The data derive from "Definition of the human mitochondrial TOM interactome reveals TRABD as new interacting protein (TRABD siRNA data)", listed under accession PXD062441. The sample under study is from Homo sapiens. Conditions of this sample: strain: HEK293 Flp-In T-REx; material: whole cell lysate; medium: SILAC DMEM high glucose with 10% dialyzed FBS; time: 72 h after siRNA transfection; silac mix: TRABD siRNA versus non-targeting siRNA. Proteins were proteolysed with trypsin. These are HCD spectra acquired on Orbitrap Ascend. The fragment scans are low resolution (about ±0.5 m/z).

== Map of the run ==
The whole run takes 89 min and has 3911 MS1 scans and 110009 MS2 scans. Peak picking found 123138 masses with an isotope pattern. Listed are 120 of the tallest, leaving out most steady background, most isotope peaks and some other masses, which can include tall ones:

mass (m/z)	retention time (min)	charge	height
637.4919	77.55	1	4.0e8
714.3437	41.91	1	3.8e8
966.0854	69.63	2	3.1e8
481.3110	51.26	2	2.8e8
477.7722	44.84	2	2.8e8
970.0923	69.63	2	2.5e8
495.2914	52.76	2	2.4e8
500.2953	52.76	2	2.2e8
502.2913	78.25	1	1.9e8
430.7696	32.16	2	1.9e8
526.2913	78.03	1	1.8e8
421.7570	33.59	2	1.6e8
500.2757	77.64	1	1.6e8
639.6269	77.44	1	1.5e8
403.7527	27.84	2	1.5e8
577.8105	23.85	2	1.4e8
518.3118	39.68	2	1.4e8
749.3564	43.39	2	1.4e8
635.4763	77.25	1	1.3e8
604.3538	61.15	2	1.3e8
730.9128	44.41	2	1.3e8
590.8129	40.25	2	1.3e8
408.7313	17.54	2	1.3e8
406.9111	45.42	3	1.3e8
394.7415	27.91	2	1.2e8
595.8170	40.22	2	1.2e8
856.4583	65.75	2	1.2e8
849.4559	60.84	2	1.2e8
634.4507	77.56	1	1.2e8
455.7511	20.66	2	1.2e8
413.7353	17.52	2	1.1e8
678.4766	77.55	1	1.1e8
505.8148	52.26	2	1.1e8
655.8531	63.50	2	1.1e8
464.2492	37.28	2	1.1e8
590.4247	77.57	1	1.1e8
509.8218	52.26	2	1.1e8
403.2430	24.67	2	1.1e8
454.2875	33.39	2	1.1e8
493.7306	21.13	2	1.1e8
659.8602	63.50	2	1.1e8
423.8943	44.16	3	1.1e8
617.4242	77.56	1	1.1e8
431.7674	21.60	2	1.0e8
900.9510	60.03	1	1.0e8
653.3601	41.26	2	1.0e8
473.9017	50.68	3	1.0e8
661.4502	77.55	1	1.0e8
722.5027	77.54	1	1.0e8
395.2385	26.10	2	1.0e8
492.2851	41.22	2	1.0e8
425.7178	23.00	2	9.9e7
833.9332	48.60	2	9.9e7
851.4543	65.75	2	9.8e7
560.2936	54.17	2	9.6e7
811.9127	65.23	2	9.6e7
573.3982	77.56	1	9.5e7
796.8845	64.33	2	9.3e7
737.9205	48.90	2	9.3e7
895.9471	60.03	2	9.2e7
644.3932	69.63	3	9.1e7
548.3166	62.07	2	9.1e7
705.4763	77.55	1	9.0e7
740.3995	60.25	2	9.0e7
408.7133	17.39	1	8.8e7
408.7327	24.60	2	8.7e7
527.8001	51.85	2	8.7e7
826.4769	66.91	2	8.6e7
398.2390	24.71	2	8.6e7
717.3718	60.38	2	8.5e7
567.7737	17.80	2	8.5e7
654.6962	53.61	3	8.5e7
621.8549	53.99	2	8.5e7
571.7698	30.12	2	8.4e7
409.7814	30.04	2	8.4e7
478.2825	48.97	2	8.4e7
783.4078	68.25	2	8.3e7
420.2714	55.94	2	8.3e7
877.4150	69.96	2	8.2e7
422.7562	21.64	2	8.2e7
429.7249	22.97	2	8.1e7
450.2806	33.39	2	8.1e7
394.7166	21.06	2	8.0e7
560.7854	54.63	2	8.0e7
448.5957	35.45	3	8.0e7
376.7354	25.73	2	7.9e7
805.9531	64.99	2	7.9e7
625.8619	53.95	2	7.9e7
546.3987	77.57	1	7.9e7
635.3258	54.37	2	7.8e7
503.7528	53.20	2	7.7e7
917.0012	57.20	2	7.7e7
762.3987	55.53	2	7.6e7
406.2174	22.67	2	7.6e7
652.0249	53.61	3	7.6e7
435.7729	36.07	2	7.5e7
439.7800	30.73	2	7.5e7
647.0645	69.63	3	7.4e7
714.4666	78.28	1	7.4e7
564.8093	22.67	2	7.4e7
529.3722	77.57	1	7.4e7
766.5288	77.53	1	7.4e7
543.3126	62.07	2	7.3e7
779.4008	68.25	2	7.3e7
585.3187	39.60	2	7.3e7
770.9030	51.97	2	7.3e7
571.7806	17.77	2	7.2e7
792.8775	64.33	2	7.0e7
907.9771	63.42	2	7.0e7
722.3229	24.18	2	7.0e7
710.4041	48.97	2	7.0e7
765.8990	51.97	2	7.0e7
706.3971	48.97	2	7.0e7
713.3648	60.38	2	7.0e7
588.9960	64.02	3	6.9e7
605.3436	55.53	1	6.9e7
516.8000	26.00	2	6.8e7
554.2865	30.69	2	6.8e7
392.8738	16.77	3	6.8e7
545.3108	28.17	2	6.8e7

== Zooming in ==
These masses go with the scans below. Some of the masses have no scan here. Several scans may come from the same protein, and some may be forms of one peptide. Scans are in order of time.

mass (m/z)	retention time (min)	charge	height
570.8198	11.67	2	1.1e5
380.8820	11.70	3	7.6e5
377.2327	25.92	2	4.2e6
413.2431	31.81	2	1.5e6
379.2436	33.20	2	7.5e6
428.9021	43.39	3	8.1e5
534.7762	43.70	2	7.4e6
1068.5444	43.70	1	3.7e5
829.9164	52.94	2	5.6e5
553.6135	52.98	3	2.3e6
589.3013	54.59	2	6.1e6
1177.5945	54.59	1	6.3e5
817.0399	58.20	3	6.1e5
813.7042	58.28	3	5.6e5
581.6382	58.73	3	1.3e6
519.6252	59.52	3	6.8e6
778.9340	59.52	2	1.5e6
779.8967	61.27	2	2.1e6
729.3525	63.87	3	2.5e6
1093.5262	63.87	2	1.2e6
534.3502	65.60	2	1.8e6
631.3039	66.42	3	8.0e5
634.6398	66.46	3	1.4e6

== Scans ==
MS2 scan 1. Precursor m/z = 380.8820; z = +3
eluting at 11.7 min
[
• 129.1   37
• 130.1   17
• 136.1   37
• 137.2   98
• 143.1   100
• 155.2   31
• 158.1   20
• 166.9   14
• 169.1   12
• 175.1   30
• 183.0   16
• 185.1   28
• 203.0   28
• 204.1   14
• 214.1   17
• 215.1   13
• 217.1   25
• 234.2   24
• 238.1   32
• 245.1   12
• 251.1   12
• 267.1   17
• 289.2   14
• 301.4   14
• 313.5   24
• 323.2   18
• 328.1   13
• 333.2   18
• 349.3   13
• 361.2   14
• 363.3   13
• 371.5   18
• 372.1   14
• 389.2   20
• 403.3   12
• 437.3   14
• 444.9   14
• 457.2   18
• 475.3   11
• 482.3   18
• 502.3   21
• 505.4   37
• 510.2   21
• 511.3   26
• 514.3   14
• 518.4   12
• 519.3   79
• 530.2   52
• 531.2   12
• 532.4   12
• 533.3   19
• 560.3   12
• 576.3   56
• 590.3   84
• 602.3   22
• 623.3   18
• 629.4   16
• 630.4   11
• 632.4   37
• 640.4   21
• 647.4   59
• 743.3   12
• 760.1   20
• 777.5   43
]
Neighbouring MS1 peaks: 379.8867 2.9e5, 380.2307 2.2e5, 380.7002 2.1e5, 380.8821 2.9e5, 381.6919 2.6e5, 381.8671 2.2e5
Match: LNK[Label:13C(6)15N(2)]HEENLK[Label:13C(6)15N(2)]
Confidence: 90%
Ion assignments: 137.2 = y1-H2O | 155.2 = y1 | 389.2 = y6(2+) | 437.3 = b7(2+) | 457.2 = y7(2+) | 511.3 = y4 | 514.3 = y8(2+) | 640.4 = y5 | 777.5 = y6

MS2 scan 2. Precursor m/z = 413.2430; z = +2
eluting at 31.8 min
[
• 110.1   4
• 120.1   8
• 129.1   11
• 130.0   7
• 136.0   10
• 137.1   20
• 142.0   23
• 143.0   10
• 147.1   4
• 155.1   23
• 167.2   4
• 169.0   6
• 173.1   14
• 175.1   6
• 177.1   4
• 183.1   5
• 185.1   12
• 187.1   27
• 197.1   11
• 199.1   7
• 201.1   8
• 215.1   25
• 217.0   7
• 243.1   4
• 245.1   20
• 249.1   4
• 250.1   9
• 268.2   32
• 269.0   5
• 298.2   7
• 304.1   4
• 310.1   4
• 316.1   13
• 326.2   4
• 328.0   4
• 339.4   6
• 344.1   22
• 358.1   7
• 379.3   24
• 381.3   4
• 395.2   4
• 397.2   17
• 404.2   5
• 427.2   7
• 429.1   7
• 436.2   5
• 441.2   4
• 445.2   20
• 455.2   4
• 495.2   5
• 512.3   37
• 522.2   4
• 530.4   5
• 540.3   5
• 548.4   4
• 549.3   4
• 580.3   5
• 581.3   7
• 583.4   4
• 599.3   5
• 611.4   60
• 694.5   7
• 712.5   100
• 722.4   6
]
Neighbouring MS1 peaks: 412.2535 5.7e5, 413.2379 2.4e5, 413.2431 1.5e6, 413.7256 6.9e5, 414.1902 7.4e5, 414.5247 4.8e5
Match: ITVDELK[Label:13C(6)15N(2)]
Confidence: 95%
Also possible: LTVDELK[Label:13C(6)15N(2)] (5%)
The I/L forms fit the peaks equally well.
Ion assignments (best match): 137.1 = y1-H2O | 155.1 = y1 | 187.1 = a2 | 197.1 = b2-H2O | 215.1 = b2 | 250.1 = y2-H2O | 268.2 = y2 | 379.3 = y3-H2O | 397.2 = y3 | 429.1 = b4 | 495.2 = y4-NH3 | 512.3 = y4 | 540.3 = b5-H2O | 611.4 = y5 | 694.5 = y6-H2O | 712.5 = y6

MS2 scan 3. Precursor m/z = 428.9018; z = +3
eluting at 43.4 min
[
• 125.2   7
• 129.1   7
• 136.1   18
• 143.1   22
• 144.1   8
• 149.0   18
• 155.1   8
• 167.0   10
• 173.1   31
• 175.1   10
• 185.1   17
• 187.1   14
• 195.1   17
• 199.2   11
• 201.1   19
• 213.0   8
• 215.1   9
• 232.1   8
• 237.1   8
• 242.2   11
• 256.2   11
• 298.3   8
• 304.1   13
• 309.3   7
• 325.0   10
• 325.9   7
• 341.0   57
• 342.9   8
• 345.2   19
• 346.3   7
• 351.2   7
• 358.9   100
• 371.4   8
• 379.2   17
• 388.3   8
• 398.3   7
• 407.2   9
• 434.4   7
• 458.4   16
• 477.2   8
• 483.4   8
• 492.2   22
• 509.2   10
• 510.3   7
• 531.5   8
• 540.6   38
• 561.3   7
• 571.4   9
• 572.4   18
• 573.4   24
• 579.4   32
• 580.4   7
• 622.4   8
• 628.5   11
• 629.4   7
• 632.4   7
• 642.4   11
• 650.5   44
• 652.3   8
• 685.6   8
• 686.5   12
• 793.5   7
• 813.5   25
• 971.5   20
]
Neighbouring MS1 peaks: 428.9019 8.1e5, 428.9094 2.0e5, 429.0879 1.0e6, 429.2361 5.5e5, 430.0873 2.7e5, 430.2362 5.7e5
Match: LSLGTYASLHGR[Label:13C(6)15N(4)]
Confidence: 99%
Ion assignments: 136.1 = Y immonium | 167.0 = y1-H2O | 173.1 = a2 | 185.1 = y1 | 201.1 = b2 | 242.2 = y2 | 309.3 = b6-H2O(2+) | 379.2 = y3 | 388.3 = b8-H2O(2+) | 398.3 = y7-H2O(2+) | 407.2 = y7(2+) | 492.2 = y4 | 561.3 = y5-H2O | 579.4 = y5 | 580.4 = y5 isotope | 632.4 = y6-H2O | 650.5 = y6 | 793.5 = b8 | 813.5 = y7 | 971.5 = y9

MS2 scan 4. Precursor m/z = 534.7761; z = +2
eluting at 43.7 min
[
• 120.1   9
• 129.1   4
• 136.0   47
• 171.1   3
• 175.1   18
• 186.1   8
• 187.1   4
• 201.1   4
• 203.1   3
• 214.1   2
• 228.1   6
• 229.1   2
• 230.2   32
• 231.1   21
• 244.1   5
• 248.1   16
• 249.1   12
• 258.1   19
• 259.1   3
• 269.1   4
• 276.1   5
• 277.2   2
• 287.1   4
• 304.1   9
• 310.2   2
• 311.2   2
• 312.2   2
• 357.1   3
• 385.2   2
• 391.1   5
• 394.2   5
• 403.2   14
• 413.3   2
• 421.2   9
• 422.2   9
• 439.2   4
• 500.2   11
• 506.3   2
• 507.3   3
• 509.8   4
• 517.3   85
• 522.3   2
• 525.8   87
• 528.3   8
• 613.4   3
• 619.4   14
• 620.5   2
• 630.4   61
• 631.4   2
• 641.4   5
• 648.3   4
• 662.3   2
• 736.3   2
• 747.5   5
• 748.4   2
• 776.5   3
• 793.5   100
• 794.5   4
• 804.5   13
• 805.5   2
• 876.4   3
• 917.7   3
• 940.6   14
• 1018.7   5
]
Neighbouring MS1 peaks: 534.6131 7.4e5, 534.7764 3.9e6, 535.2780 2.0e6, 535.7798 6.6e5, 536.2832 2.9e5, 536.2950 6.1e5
Match: QFYINVER
Confidence: 99%
Ion assignments: 120.1 = F immonium | 136.0 = Y immonium | 175.1 = y1 | 248.1 = a2 | 258.1 = b2-H2O | 276.1 = b2 | 287.1 = y2-NH3 | 304.1 = y2 | 385.2 = y3-H2O | 403.2 = y3 | 421.2 = b3-H2O | 439.2 = b3 | 500.2 = y4-NH3 | 517.3 = y4 | 525.8 = precursor-H2O(2+) | 613.4 = y5-NH3 | 630.4 = y5 | 631.4 = y5 isotope | 648.3 = b5-H2O | 747.5 = b6-H2O | 776.5 = y6-NH3 | 793.5 = y6 | 794.5 = y6 isotope | 876.4 = b7-H2O | 940.6 = y7

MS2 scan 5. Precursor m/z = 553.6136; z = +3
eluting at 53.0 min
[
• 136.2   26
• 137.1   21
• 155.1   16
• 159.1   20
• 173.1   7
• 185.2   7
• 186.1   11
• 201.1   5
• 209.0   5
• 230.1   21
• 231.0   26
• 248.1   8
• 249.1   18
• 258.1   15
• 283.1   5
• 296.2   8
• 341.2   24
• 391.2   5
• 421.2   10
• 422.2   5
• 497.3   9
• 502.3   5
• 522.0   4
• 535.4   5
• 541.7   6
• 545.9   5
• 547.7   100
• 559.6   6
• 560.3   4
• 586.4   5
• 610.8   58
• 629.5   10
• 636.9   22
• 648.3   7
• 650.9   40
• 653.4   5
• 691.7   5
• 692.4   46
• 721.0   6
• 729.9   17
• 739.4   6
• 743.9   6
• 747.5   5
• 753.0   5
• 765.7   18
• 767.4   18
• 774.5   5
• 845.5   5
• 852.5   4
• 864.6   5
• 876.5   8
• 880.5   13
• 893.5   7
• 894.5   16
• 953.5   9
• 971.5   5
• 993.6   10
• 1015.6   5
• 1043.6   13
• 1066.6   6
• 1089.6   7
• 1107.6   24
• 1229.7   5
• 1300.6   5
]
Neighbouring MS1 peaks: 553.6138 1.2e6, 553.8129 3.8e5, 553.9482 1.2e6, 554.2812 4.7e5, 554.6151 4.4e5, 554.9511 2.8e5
Match: QFYINVER[Label:13C(6)15N(4)]EEWK[Label:13C(6)15N(2)]
Confidence: 99%
Ion assignments: 136.2 = Y immonium | 155.1 = y1 | 159.1 = W immonium | 248.1 = a2 | 258.1 = b2-H2O | 341.2 = y2 | 421.2 = b3-H2O | 497.3 = y7(2+) | 522.0 = b8-H2O(2+) | 535.4 = b4-NH3 | 547.7 = precursor-H2O(3+) | 586.4 = b9-H2O(2+) | 610.8 = y9(2+) | 648.3 = b5-H2O | 650.9 = b10-H2O(2+) | 692.4 = y10(2+) | 753.0 = b11(2+) | 765.7 = y5 or b6 | 876.5 = b7-H2O or y6-H2O | 894.5 = y6 or b7 | 993.6 = y7 | 1043.6 = b8-NH3 | 1089.6 = y8-H2O | 1107.6 = y8 | 1300.6 = b10-H2O

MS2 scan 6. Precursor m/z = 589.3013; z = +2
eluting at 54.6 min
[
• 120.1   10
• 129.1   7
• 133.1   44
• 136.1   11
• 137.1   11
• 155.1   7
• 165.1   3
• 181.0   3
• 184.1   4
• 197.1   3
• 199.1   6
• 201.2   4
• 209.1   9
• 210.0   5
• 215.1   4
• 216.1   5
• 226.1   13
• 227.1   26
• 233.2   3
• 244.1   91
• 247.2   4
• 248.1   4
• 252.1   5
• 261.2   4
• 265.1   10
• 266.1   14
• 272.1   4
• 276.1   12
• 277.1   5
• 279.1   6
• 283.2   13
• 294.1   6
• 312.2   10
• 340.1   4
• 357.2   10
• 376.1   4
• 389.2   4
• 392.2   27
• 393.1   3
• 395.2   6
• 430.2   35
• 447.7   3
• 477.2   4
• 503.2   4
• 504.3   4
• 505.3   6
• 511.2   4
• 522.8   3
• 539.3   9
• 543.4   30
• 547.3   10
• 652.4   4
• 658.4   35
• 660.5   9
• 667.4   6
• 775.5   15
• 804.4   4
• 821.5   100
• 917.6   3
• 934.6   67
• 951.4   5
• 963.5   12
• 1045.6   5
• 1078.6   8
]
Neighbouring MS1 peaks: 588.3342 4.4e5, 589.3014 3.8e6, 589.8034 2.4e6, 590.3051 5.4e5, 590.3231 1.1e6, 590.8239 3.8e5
Match: DQIYDIFQK[Label:13C(6)15N(2)]
Confidence: 99%
Ion assignments: 120.1 = F immonium | 136.1 = Y immonium | 137.1 = y1-H2O | 155.1 = y1 | 216.1 = a2 | 226.1 = b2-H2O | 227.1 = b2-NH3 | 244.1 = b2 | 265.1 = y2-H2O | 266.1 = y2-NH3 | 283.2 = y2 | 340.1 = b3-NH3 | 357.2 = b3 | 430.2 = y3 | 503.2 = b4-NH3 | 543.4 = y4 | 658.4 = y5 | 804.4 = y6-NH3 | 821.5 = y6 | 917.6 = y7-NH3 | 934.6 = y7 | 1045.6 = y8-NH3

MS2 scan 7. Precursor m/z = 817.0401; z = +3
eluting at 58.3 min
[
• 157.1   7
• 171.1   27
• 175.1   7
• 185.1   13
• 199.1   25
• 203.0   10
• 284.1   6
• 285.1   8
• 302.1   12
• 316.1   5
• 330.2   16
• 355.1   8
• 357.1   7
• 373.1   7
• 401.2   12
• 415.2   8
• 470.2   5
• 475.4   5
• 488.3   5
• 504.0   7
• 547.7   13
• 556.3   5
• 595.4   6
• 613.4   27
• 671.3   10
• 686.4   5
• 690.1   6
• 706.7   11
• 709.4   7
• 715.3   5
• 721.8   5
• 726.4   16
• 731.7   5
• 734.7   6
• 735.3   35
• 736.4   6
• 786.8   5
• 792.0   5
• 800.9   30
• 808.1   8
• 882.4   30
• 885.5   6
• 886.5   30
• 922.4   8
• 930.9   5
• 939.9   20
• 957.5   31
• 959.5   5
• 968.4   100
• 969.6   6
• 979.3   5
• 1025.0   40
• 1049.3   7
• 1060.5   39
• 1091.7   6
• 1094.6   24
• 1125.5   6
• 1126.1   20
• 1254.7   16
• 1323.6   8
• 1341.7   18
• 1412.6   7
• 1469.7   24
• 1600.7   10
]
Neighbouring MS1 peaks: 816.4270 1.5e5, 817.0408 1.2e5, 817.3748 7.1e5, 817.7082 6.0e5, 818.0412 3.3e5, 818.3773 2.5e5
Match: VVMALGDYMGASC[Carbamidomethyl]HAC[Carbamidomethyl]IGGTNVR[Label:13C(6)15N(4)]
Confidence: 99%
Ion assignments: 171.1 = a2 | 185.1 = y1 | 199.1 = b2 | 284.1 = y2 | 302.1 = a3 | 330.2 = b3 | 401.2 = b4 | 547.7 = y10(2+) | 556.3 = y5 | 595.4 = y6-H2O | 613.4 = y6 | 671.3 = y12(2+) | 686.4 = b7 | 706.7 = y13(2+) | 709.4 = y7-NH3 | 726.4 = y7 | 735.3 = y14(2+) | 792.0 = y15-H2O(2+) | 800.9 = y15(2+) | 882.4 = y16(2+) | 886.5 = y8 | 939.9 = y17(2+) | 957.5 = y9 | 959.5 = y18-H2O(2+) | 968.4 = y18(2+) | 1025.0 = y19(2+) | 1060.5 = y20(2+) | 1094.6 = y10 | 1126.1 = y21(2+) | 1254.7 = y11 | 1323.6 = y12-H2O | 1341.7 = y12 | 1412.6 = y13 | 1469.7 = y14 | 1600.7 = y15

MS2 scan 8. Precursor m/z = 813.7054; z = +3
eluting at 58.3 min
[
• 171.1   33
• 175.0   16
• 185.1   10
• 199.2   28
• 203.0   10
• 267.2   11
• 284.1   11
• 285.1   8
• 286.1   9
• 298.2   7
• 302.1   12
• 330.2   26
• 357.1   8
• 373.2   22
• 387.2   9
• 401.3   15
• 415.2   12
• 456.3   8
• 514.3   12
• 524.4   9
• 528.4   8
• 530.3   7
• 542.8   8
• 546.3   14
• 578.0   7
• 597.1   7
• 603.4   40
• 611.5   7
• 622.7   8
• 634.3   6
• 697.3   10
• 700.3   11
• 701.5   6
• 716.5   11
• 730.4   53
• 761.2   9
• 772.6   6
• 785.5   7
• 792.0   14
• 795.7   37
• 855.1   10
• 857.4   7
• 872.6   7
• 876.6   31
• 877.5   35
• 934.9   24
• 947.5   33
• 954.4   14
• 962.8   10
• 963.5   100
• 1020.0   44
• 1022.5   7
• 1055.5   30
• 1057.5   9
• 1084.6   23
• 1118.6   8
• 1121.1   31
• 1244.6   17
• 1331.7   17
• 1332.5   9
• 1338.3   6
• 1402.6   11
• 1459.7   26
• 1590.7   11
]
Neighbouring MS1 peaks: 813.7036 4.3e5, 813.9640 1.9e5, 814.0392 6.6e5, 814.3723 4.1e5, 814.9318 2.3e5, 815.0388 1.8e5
Relative to scan 7, this peptide measures about 10.00 Da lighter. Shared peaks include that scan's b2, b3 and b4. Shifted by that mass: that scan's y1 to 175.0, y5 to 546.3, y6 to 603.4, y7 to 716.5, y8 to 876.6.
Match: VVMALGDYMGASC[Carbamidomethyl]HAC[Carbamidomethyl]IGGTNVR
Confidence: 99%
Ion assignments: 171.1 = a2 | 175.0 = y1 | 199.2 = b2 | 302.1 = y6(2+) or a3 | 330.2 = b3 | 401.3 = b4 | 514.3 = b5 | 528.4 = y5-H2O | 542.8 = y10(2+) | 546.3 = y5 | 603.4 = y6 | 622.7 = y11(2+) | 716.5 = y7 | 730.4 = y14(2+) | 795.7 = y15(2+) | 876.6 = y8 | 877.5 = y16(2+) | 934.9 = y17(2+) | 947.5 = y9 | 954.4 = y18-H2O(2+) | 963.5 = y18(2+) | 1020.0 = y19(2+) | 1055.5 = y20(2+) | 1084.6 = y10 | 1121.1 = y21(2+) | 1244.6 = y11 | 1331.7 = y12 | 1332.5 = y12 isotope | 1402.6 = y13 | 1459.7 = y14 | 1590.7 = y15

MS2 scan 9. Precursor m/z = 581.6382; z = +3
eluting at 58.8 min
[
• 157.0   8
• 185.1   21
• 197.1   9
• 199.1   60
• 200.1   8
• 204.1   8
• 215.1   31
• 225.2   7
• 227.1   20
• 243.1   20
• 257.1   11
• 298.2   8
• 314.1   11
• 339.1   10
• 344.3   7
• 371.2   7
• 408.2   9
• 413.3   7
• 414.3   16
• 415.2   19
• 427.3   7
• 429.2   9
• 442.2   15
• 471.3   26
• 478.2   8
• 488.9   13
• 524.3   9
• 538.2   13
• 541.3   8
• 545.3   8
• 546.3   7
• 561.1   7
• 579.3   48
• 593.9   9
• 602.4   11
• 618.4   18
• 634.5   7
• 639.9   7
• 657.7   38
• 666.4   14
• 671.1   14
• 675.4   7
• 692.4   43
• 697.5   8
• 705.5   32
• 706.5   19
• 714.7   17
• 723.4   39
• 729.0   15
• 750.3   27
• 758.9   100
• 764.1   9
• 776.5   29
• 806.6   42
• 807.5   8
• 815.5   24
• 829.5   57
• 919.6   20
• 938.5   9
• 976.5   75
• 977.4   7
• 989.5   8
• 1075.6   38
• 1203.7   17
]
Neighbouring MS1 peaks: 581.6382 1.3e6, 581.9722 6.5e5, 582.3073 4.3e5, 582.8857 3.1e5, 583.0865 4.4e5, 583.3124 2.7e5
Match: LLANQQVFHISC[Carbamidomethyl]FR[Label:13C(6)15N(4)]
Confidence: 99%
Ion assignments: 185.1 = y1 | 199.1 = a2 | 227.1 = b2 | 298.2 = b3 | 488.9 = y7(2+) | 538.2 = y8(2+) or y13-H2O(3+) | 579.3 = y4 | 602.4 = y9(2+) | 666.4 = y10(2+) | 675.4 = y5-NH3 | 692.4 = y5 | 697.5 = b12-H2O(2+) | 723.4 = y11(2+) | 758.9 = y12(2+) | 806.6 = y13-H2O(2+) | 815.5 = y13(2+) | 829.5 = y6 | 976.5 = y7 | 977.4 = y7 isotope | 1075.6 = y8 | 1203.7 = y9

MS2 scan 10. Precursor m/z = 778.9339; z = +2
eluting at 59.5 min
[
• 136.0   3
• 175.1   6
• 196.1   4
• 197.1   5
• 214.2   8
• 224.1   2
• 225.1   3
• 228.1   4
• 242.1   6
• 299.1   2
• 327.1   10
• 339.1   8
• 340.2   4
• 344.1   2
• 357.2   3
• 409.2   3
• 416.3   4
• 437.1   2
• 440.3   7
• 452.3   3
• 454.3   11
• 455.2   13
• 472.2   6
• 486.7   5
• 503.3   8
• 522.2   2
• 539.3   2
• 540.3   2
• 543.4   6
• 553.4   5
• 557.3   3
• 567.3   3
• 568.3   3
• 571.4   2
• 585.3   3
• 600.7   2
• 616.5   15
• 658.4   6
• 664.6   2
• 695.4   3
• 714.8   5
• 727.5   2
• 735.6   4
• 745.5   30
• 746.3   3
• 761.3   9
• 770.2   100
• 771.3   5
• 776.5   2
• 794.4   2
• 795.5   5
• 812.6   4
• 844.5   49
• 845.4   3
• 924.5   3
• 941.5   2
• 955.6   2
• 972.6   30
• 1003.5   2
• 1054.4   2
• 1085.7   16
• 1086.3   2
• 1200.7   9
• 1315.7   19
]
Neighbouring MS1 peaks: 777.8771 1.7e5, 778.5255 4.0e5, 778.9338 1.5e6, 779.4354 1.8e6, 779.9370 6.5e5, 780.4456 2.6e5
Match: QLDDLKVELSQLR
Confidence: 99%
Ion assignments: 175.1 = y1 | 214.2 = a2 | 224.1 = b2-H2O | 225.1 = b2-NH3 | 242.1 = b2 | 339.1 = b3-H2O | 357.2 = b3 | 416.3 = y3 | 454.3 = b4-H2O | 455.2 = b4-NH3 | 472.2 = b4 | 503.3 = y4 | 543.4 = y9(2+) | 557.3 = a5 | 567.3 = b5-H2O | 585.3 = b5 | 616.5 = y5 | 658.4 = y11(2+) | 695.4 = b6-H2O | 727.5 = y6-H2O | 745.5 = y6 | 746.3 = y6 isotope | 770.2 = precursor-H2O(2+) | 794.4 = b7-H2O | 795.5 = b7-NH3 | 812.6 = b7 | 844.5 = y7 | 845.4 = y7 isotope | 924.5 = b8-NH3 | 941.5 = b8 | 955.6 = y8-NH3 | 972.6 = y8 | 1085.7 = y9 | 1200.7 = y10 | 1315.7 = y11

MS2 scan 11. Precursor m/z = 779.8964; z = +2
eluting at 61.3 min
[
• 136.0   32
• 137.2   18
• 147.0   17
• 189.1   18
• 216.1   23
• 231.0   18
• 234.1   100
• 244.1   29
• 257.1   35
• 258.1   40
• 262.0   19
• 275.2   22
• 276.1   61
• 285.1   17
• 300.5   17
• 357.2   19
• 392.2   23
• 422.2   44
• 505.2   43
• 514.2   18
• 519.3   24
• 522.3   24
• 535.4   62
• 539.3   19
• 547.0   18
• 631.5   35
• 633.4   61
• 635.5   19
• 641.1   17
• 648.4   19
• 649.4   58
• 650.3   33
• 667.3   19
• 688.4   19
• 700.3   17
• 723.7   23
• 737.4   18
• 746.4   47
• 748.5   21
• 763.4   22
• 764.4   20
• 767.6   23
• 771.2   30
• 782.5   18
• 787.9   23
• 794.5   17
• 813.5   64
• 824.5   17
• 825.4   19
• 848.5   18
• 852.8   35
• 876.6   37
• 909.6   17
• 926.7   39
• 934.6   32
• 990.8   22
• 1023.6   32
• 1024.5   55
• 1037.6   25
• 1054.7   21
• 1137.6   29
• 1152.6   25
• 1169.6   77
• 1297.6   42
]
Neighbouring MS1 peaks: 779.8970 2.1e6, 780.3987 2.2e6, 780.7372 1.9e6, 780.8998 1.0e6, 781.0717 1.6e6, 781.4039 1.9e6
Match: [Carbamidomethyl]-GFKDQIYDIFQK
Confidence: 70%
Ion assignments: 136.0 = Y immonium | 234.1 = a2 | 244.1 = b2-H2O | 257.1 = y2-H2O | 262.0 = b2 | 275.2 = y2 | 422.2 = y3 | 505.2 = b4 | 535.4 = y4 | 633.4 = b5 | 649.4 = y10(2+) | 746.4 = b6 | 771.2 = precursor-H2O(2+) | 813.5 = y6 | 909.6 = b7 or y7-NH3 | 926.7 = y7 | 1024.5 = b8 | 1054.7 = y8 | 1137.6 = b9 | 1152.6 = y9-NH3 | 1169.6 = y9 | 1297.6 = y10

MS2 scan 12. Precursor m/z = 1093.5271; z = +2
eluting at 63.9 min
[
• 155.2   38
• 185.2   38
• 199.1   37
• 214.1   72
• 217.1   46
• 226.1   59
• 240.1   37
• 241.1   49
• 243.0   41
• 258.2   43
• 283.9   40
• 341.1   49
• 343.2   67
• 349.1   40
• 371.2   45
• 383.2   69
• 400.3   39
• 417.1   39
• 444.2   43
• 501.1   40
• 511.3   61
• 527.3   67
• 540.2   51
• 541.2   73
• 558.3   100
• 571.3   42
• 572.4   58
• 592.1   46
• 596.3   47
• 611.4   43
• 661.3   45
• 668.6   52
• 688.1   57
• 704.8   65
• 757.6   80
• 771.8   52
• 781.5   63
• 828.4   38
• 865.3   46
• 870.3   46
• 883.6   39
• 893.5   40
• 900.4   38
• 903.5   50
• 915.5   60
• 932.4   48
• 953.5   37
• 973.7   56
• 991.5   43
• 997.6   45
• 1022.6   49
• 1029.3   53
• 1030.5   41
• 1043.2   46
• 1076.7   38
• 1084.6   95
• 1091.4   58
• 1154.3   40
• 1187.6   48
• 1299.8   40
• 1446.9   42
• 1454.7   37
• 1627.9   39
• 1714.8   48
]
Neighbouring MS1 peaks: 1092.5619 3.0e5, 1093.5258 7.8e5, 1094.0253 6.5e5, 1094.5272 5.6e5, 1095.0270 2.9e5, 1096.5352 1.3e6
Match: GDVAEGDLIEHFSQFGTVEK[Label:13C(6)15N(2)]
Confidence: 99%
Ion assignments: 155.2 = y1 | 283.9 = y2 | 343.2 = b4 | 383.2 = y3 | 511.3 = b6-H2O | 541.2 = y5 | 688.1 = y6 | 771.8 = y13(2+) | 870.3 = b9 | 903.5 = y8 | 1084.6 = precursor-H2O(2+) | 1187.6 = y10 | 1714.8 = y15

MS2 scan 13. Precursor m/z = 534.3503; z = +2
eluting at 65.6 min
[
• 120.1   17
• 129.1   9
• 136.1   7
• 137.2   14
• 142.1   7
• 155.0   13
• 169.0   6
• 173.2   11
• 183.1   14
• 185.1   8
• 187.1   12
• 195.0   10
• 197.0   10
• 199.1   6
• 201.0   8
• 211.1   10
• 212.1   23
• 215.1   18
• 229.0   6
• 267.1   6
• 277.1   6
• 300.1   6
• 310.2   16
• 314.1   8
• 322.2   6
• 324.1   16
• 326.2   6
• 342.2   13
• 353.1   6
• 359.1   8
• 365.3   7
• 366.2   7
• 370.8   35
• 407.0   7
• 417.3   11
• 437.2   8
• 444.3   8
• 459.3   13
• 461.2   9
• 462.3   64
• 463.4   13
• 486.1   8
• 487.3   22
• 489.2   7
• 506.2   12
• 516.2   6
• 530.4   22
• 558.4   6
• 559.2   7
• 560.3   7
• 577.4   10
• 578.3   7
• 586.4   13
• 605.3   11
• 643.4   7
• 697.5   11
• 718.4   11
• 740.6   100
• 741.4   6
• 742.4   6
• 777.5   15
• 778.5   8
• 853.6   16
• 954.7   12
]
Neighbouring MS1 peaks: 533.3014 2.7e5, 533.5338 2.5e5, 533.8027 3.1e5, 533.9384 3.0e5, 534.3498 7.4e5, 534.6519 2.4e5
Match: LTIPILYVK[Label:13C(6)15N(2)]
Confidence: 99%
Ion assignments: 136.1 = Y immonium | 137.2 = y1-H2O | 187.1 = a2 | 215.1 = b2 | 310.2 = b3-H2O | 322.2 = y5(2+) | 370.8 = y6(2+) | 417.3 = y3 | 530.4 = y4 | 643.4 = y5 | 740.6 = y6 | 741.4 = y6 isotope | 853.6 = y7 | 954.7 = y8

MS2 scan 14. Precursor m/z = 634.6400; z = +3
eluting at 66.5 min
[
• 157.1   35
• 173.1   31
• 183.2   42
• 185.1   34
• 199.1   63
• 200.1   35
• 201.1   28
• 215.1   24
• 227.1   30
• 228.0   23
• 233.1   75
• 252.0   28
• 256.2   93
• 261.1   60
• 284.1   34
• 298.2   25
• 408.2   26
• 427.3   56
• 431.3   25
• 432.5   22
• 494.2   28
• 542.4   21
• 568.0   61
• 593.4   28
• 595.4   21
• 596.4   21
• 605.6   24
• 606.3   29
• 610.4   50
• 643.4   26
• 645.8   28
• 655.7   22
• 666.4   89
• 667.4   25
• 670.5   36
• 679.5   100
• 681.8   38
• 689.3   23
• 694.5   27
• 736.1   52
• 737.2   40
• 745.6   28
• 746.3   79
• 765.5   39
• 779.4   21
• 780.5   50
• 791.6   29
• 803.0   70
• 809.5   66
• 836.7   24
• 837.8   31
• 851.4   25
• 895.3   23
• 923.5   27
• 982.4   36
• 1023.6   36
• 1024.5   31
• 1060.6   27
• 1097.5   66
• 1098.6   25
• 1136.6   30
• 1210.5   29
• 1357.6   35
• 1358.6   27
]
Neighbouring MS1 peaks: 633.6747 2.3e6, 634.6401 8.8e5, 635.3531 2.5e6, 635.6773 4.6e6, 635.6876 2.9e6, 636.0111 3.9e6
Match: LSPLEAC[Carbamidomethyl]AHSFFDELR[Label:13C(6)15N(4)]
Confidence: 99%
Ion assignments: 173.1 = a2 | 183.2 = b2-H2O | 185.1 = y1 | 298.2 = y2 or b3 | 427.3 = y3 | 431.3 = y10(3+) | 542.4 = y4 | 568.0 = y14(3+) | 593.4 = b6-H2O | 681.8 = y11(2+) | 689.3 = y5 | 746.3 = y12(2+) | 803.0 = y13(2+) or b14(2+) | 851.4 = y14(2+) | 895.3 = y15(2+) | 923.5 = y7 | 1060.6 = y8

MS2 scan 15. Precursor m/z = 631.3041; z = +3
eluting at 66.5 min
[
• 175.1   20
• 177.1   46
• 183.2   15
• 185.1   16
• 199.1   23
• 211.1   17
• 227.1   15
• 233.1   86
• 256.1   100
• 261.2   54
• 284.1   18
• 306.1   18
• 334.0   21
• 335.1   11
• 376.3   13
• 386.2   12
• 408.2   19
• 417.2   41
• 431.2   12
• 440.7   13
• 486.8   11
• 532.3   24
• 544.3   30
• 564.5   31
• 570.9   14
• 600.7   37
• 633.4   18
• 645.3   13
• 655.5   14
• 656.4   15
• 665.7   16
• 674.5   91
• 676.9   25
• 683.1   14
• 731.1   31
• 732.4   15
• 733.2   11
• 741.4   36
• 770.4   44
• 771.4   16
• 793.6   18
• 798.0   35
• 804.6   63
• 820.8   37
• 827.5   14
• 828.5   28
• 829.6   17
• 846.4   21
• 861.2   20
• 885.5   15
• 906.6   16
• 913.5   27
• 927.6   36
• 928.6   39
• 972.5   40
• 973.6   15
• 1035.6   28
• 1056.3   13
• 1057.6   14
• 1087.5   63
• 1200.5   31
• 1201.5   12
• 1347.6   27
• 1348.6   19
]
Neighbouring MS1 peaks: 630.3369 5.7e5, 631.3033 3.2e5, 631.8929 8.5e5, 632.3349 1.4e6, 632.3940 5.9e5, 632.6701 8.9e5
Against scan 14, this peptide measures about 10.01 Da lighter. Moved by the same mass, divided by the ion's charge: that scan's y1 to 175.1, y3 to 417.2, y4 to 532.3, y7 to 913.5, y11(2+) to 676.9.
Match: LSPLEAC[Carbamidomethyl]AHSFFDELR
Confidence: 90%
Ion assignments: 175.1 = y1 | 183.2 = b2-H2O | 417.2 = y3 | 532.3 = y4 | 676.9 = y11(2+) | 741.4 = y12(2+) | 798.0 = y13(2+) | 846.4 = y14(2+) | 913.5 = y7

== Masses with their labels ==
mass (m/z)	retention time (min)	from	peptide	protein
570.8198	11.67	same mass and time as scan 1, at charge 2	LNK[Label:13C(6)15N(2)]HEENLK[Label:13C(6)15N(2)]	RPL35
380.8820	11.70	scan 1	LNK[Label:13C(6)15N(2)]HEENLK[Label:13C(6)15N(2)]	RPL35
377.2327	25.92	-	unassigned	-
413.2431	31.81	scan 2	ITVDELK[Label:13C(6)15N(2)]	FKBP10 (or a close relative)
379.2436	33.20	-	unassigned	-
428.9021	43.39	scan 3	LSLGTYASLHGR[Label:13C(6)15N(4)]	LIMA1
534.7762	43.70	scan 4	QFYINVER	EIF4A1 (or a close relative)
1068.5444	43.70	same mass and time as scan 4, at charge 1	QFYINVER	EIF4A1 (or a close relative)
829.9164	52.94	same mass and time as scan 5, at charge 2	QFYINVER[Label:13C(6)15N(4)]EEWK[Label:13C(6)15N(2)]	EIF4A1 (or a close relative)
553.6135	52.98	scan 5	QFYINVER[Label:13C(6)15N(4)]EEWK[Label:13C(6)15N(2)]	EIF4A1 (or a close relative)
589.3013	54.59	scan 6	DQIYDIFQK[Label:13C(6)15N(2)]	EIF4A1
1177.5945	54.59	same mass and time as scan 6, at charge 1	DQIYDIFQK[Label:13C(6)15N(2)]	EIF4A1
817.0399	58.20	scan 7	VVMALGDYMGASC[Carbamidomethyl]HAC[Carbamidomethyl]IGGTNVR[Label:13C(6)15N(4)]	EIF4A1
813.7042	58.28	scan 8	VVMALGDYMGASC[Carbamidomethyl]HAC[Carbamidomethyl]IGGTNVR	EIF4A1
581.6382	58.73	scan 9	LLANQQVFHISC[Carbamidomethyl]FR[Label:13C(6)15N(4)]	LIMA1
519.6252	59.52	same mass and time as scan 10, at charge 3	QLDDLKVELSQLR	RPL35
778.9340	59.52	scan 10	QLDDLKVELSQLR	RPL35
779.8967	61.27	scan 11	[Carbamidomethyl]-GFKDQIYDIFQK (uncertain)	EIF4A1, if the peptide is right
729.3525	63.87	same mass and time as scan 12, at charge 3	GDVAEGDLIEHFSQFGTVEK[Label:13C(6)15N(2)]	HNRNPA0
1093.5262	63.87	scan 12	GDVAEGDLIEHFSQFGTVEK[Label:13C(6)15N(2)]	HNRNPA0
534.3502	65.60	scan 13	LTIPILYVK[Label:13C(6)15N(2)]	GSK3A
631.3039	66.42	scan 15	LSPLEAC[Carbamidomethyl]AHSFFDELR	GSK3A
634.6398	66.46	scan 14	LSPLEAC[Carbamidomethyl]AHSFFDELR[Label:13C(6)15N(4)]	GSK3A

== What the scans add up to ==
- Scans 1 and 10: 2 peptides of Large ribosomal subunit protein uL29 (RPL35, P42766). These scans cover residues 20-32 and 95-103 of its 123 residues.
- Scans 3 and 9: 2 peptides of LIM domain and actin-binding protein 1 (LIMA1, Q9UHB6). These scans cover residues 403-416 and 424-435 of its 759 residues.
- Scans 4, 5, 6, 7 and 8: 4 peptides of Eukaryotic initiation factor 4A-I (EIF4A1, P60842). These scans cover residues 119-141, 194-202 and 248-259 of its 406 residues. 2 of the peptides could also come from a close relative. Scan 11 may belong here too.
- Scans 13, 14 and 15: 2 peptides of Glycogen synthase kinase-3 alpha (GSK3A, P49840). These scans cover residues 214-222 and 392-407 of its 483 residues.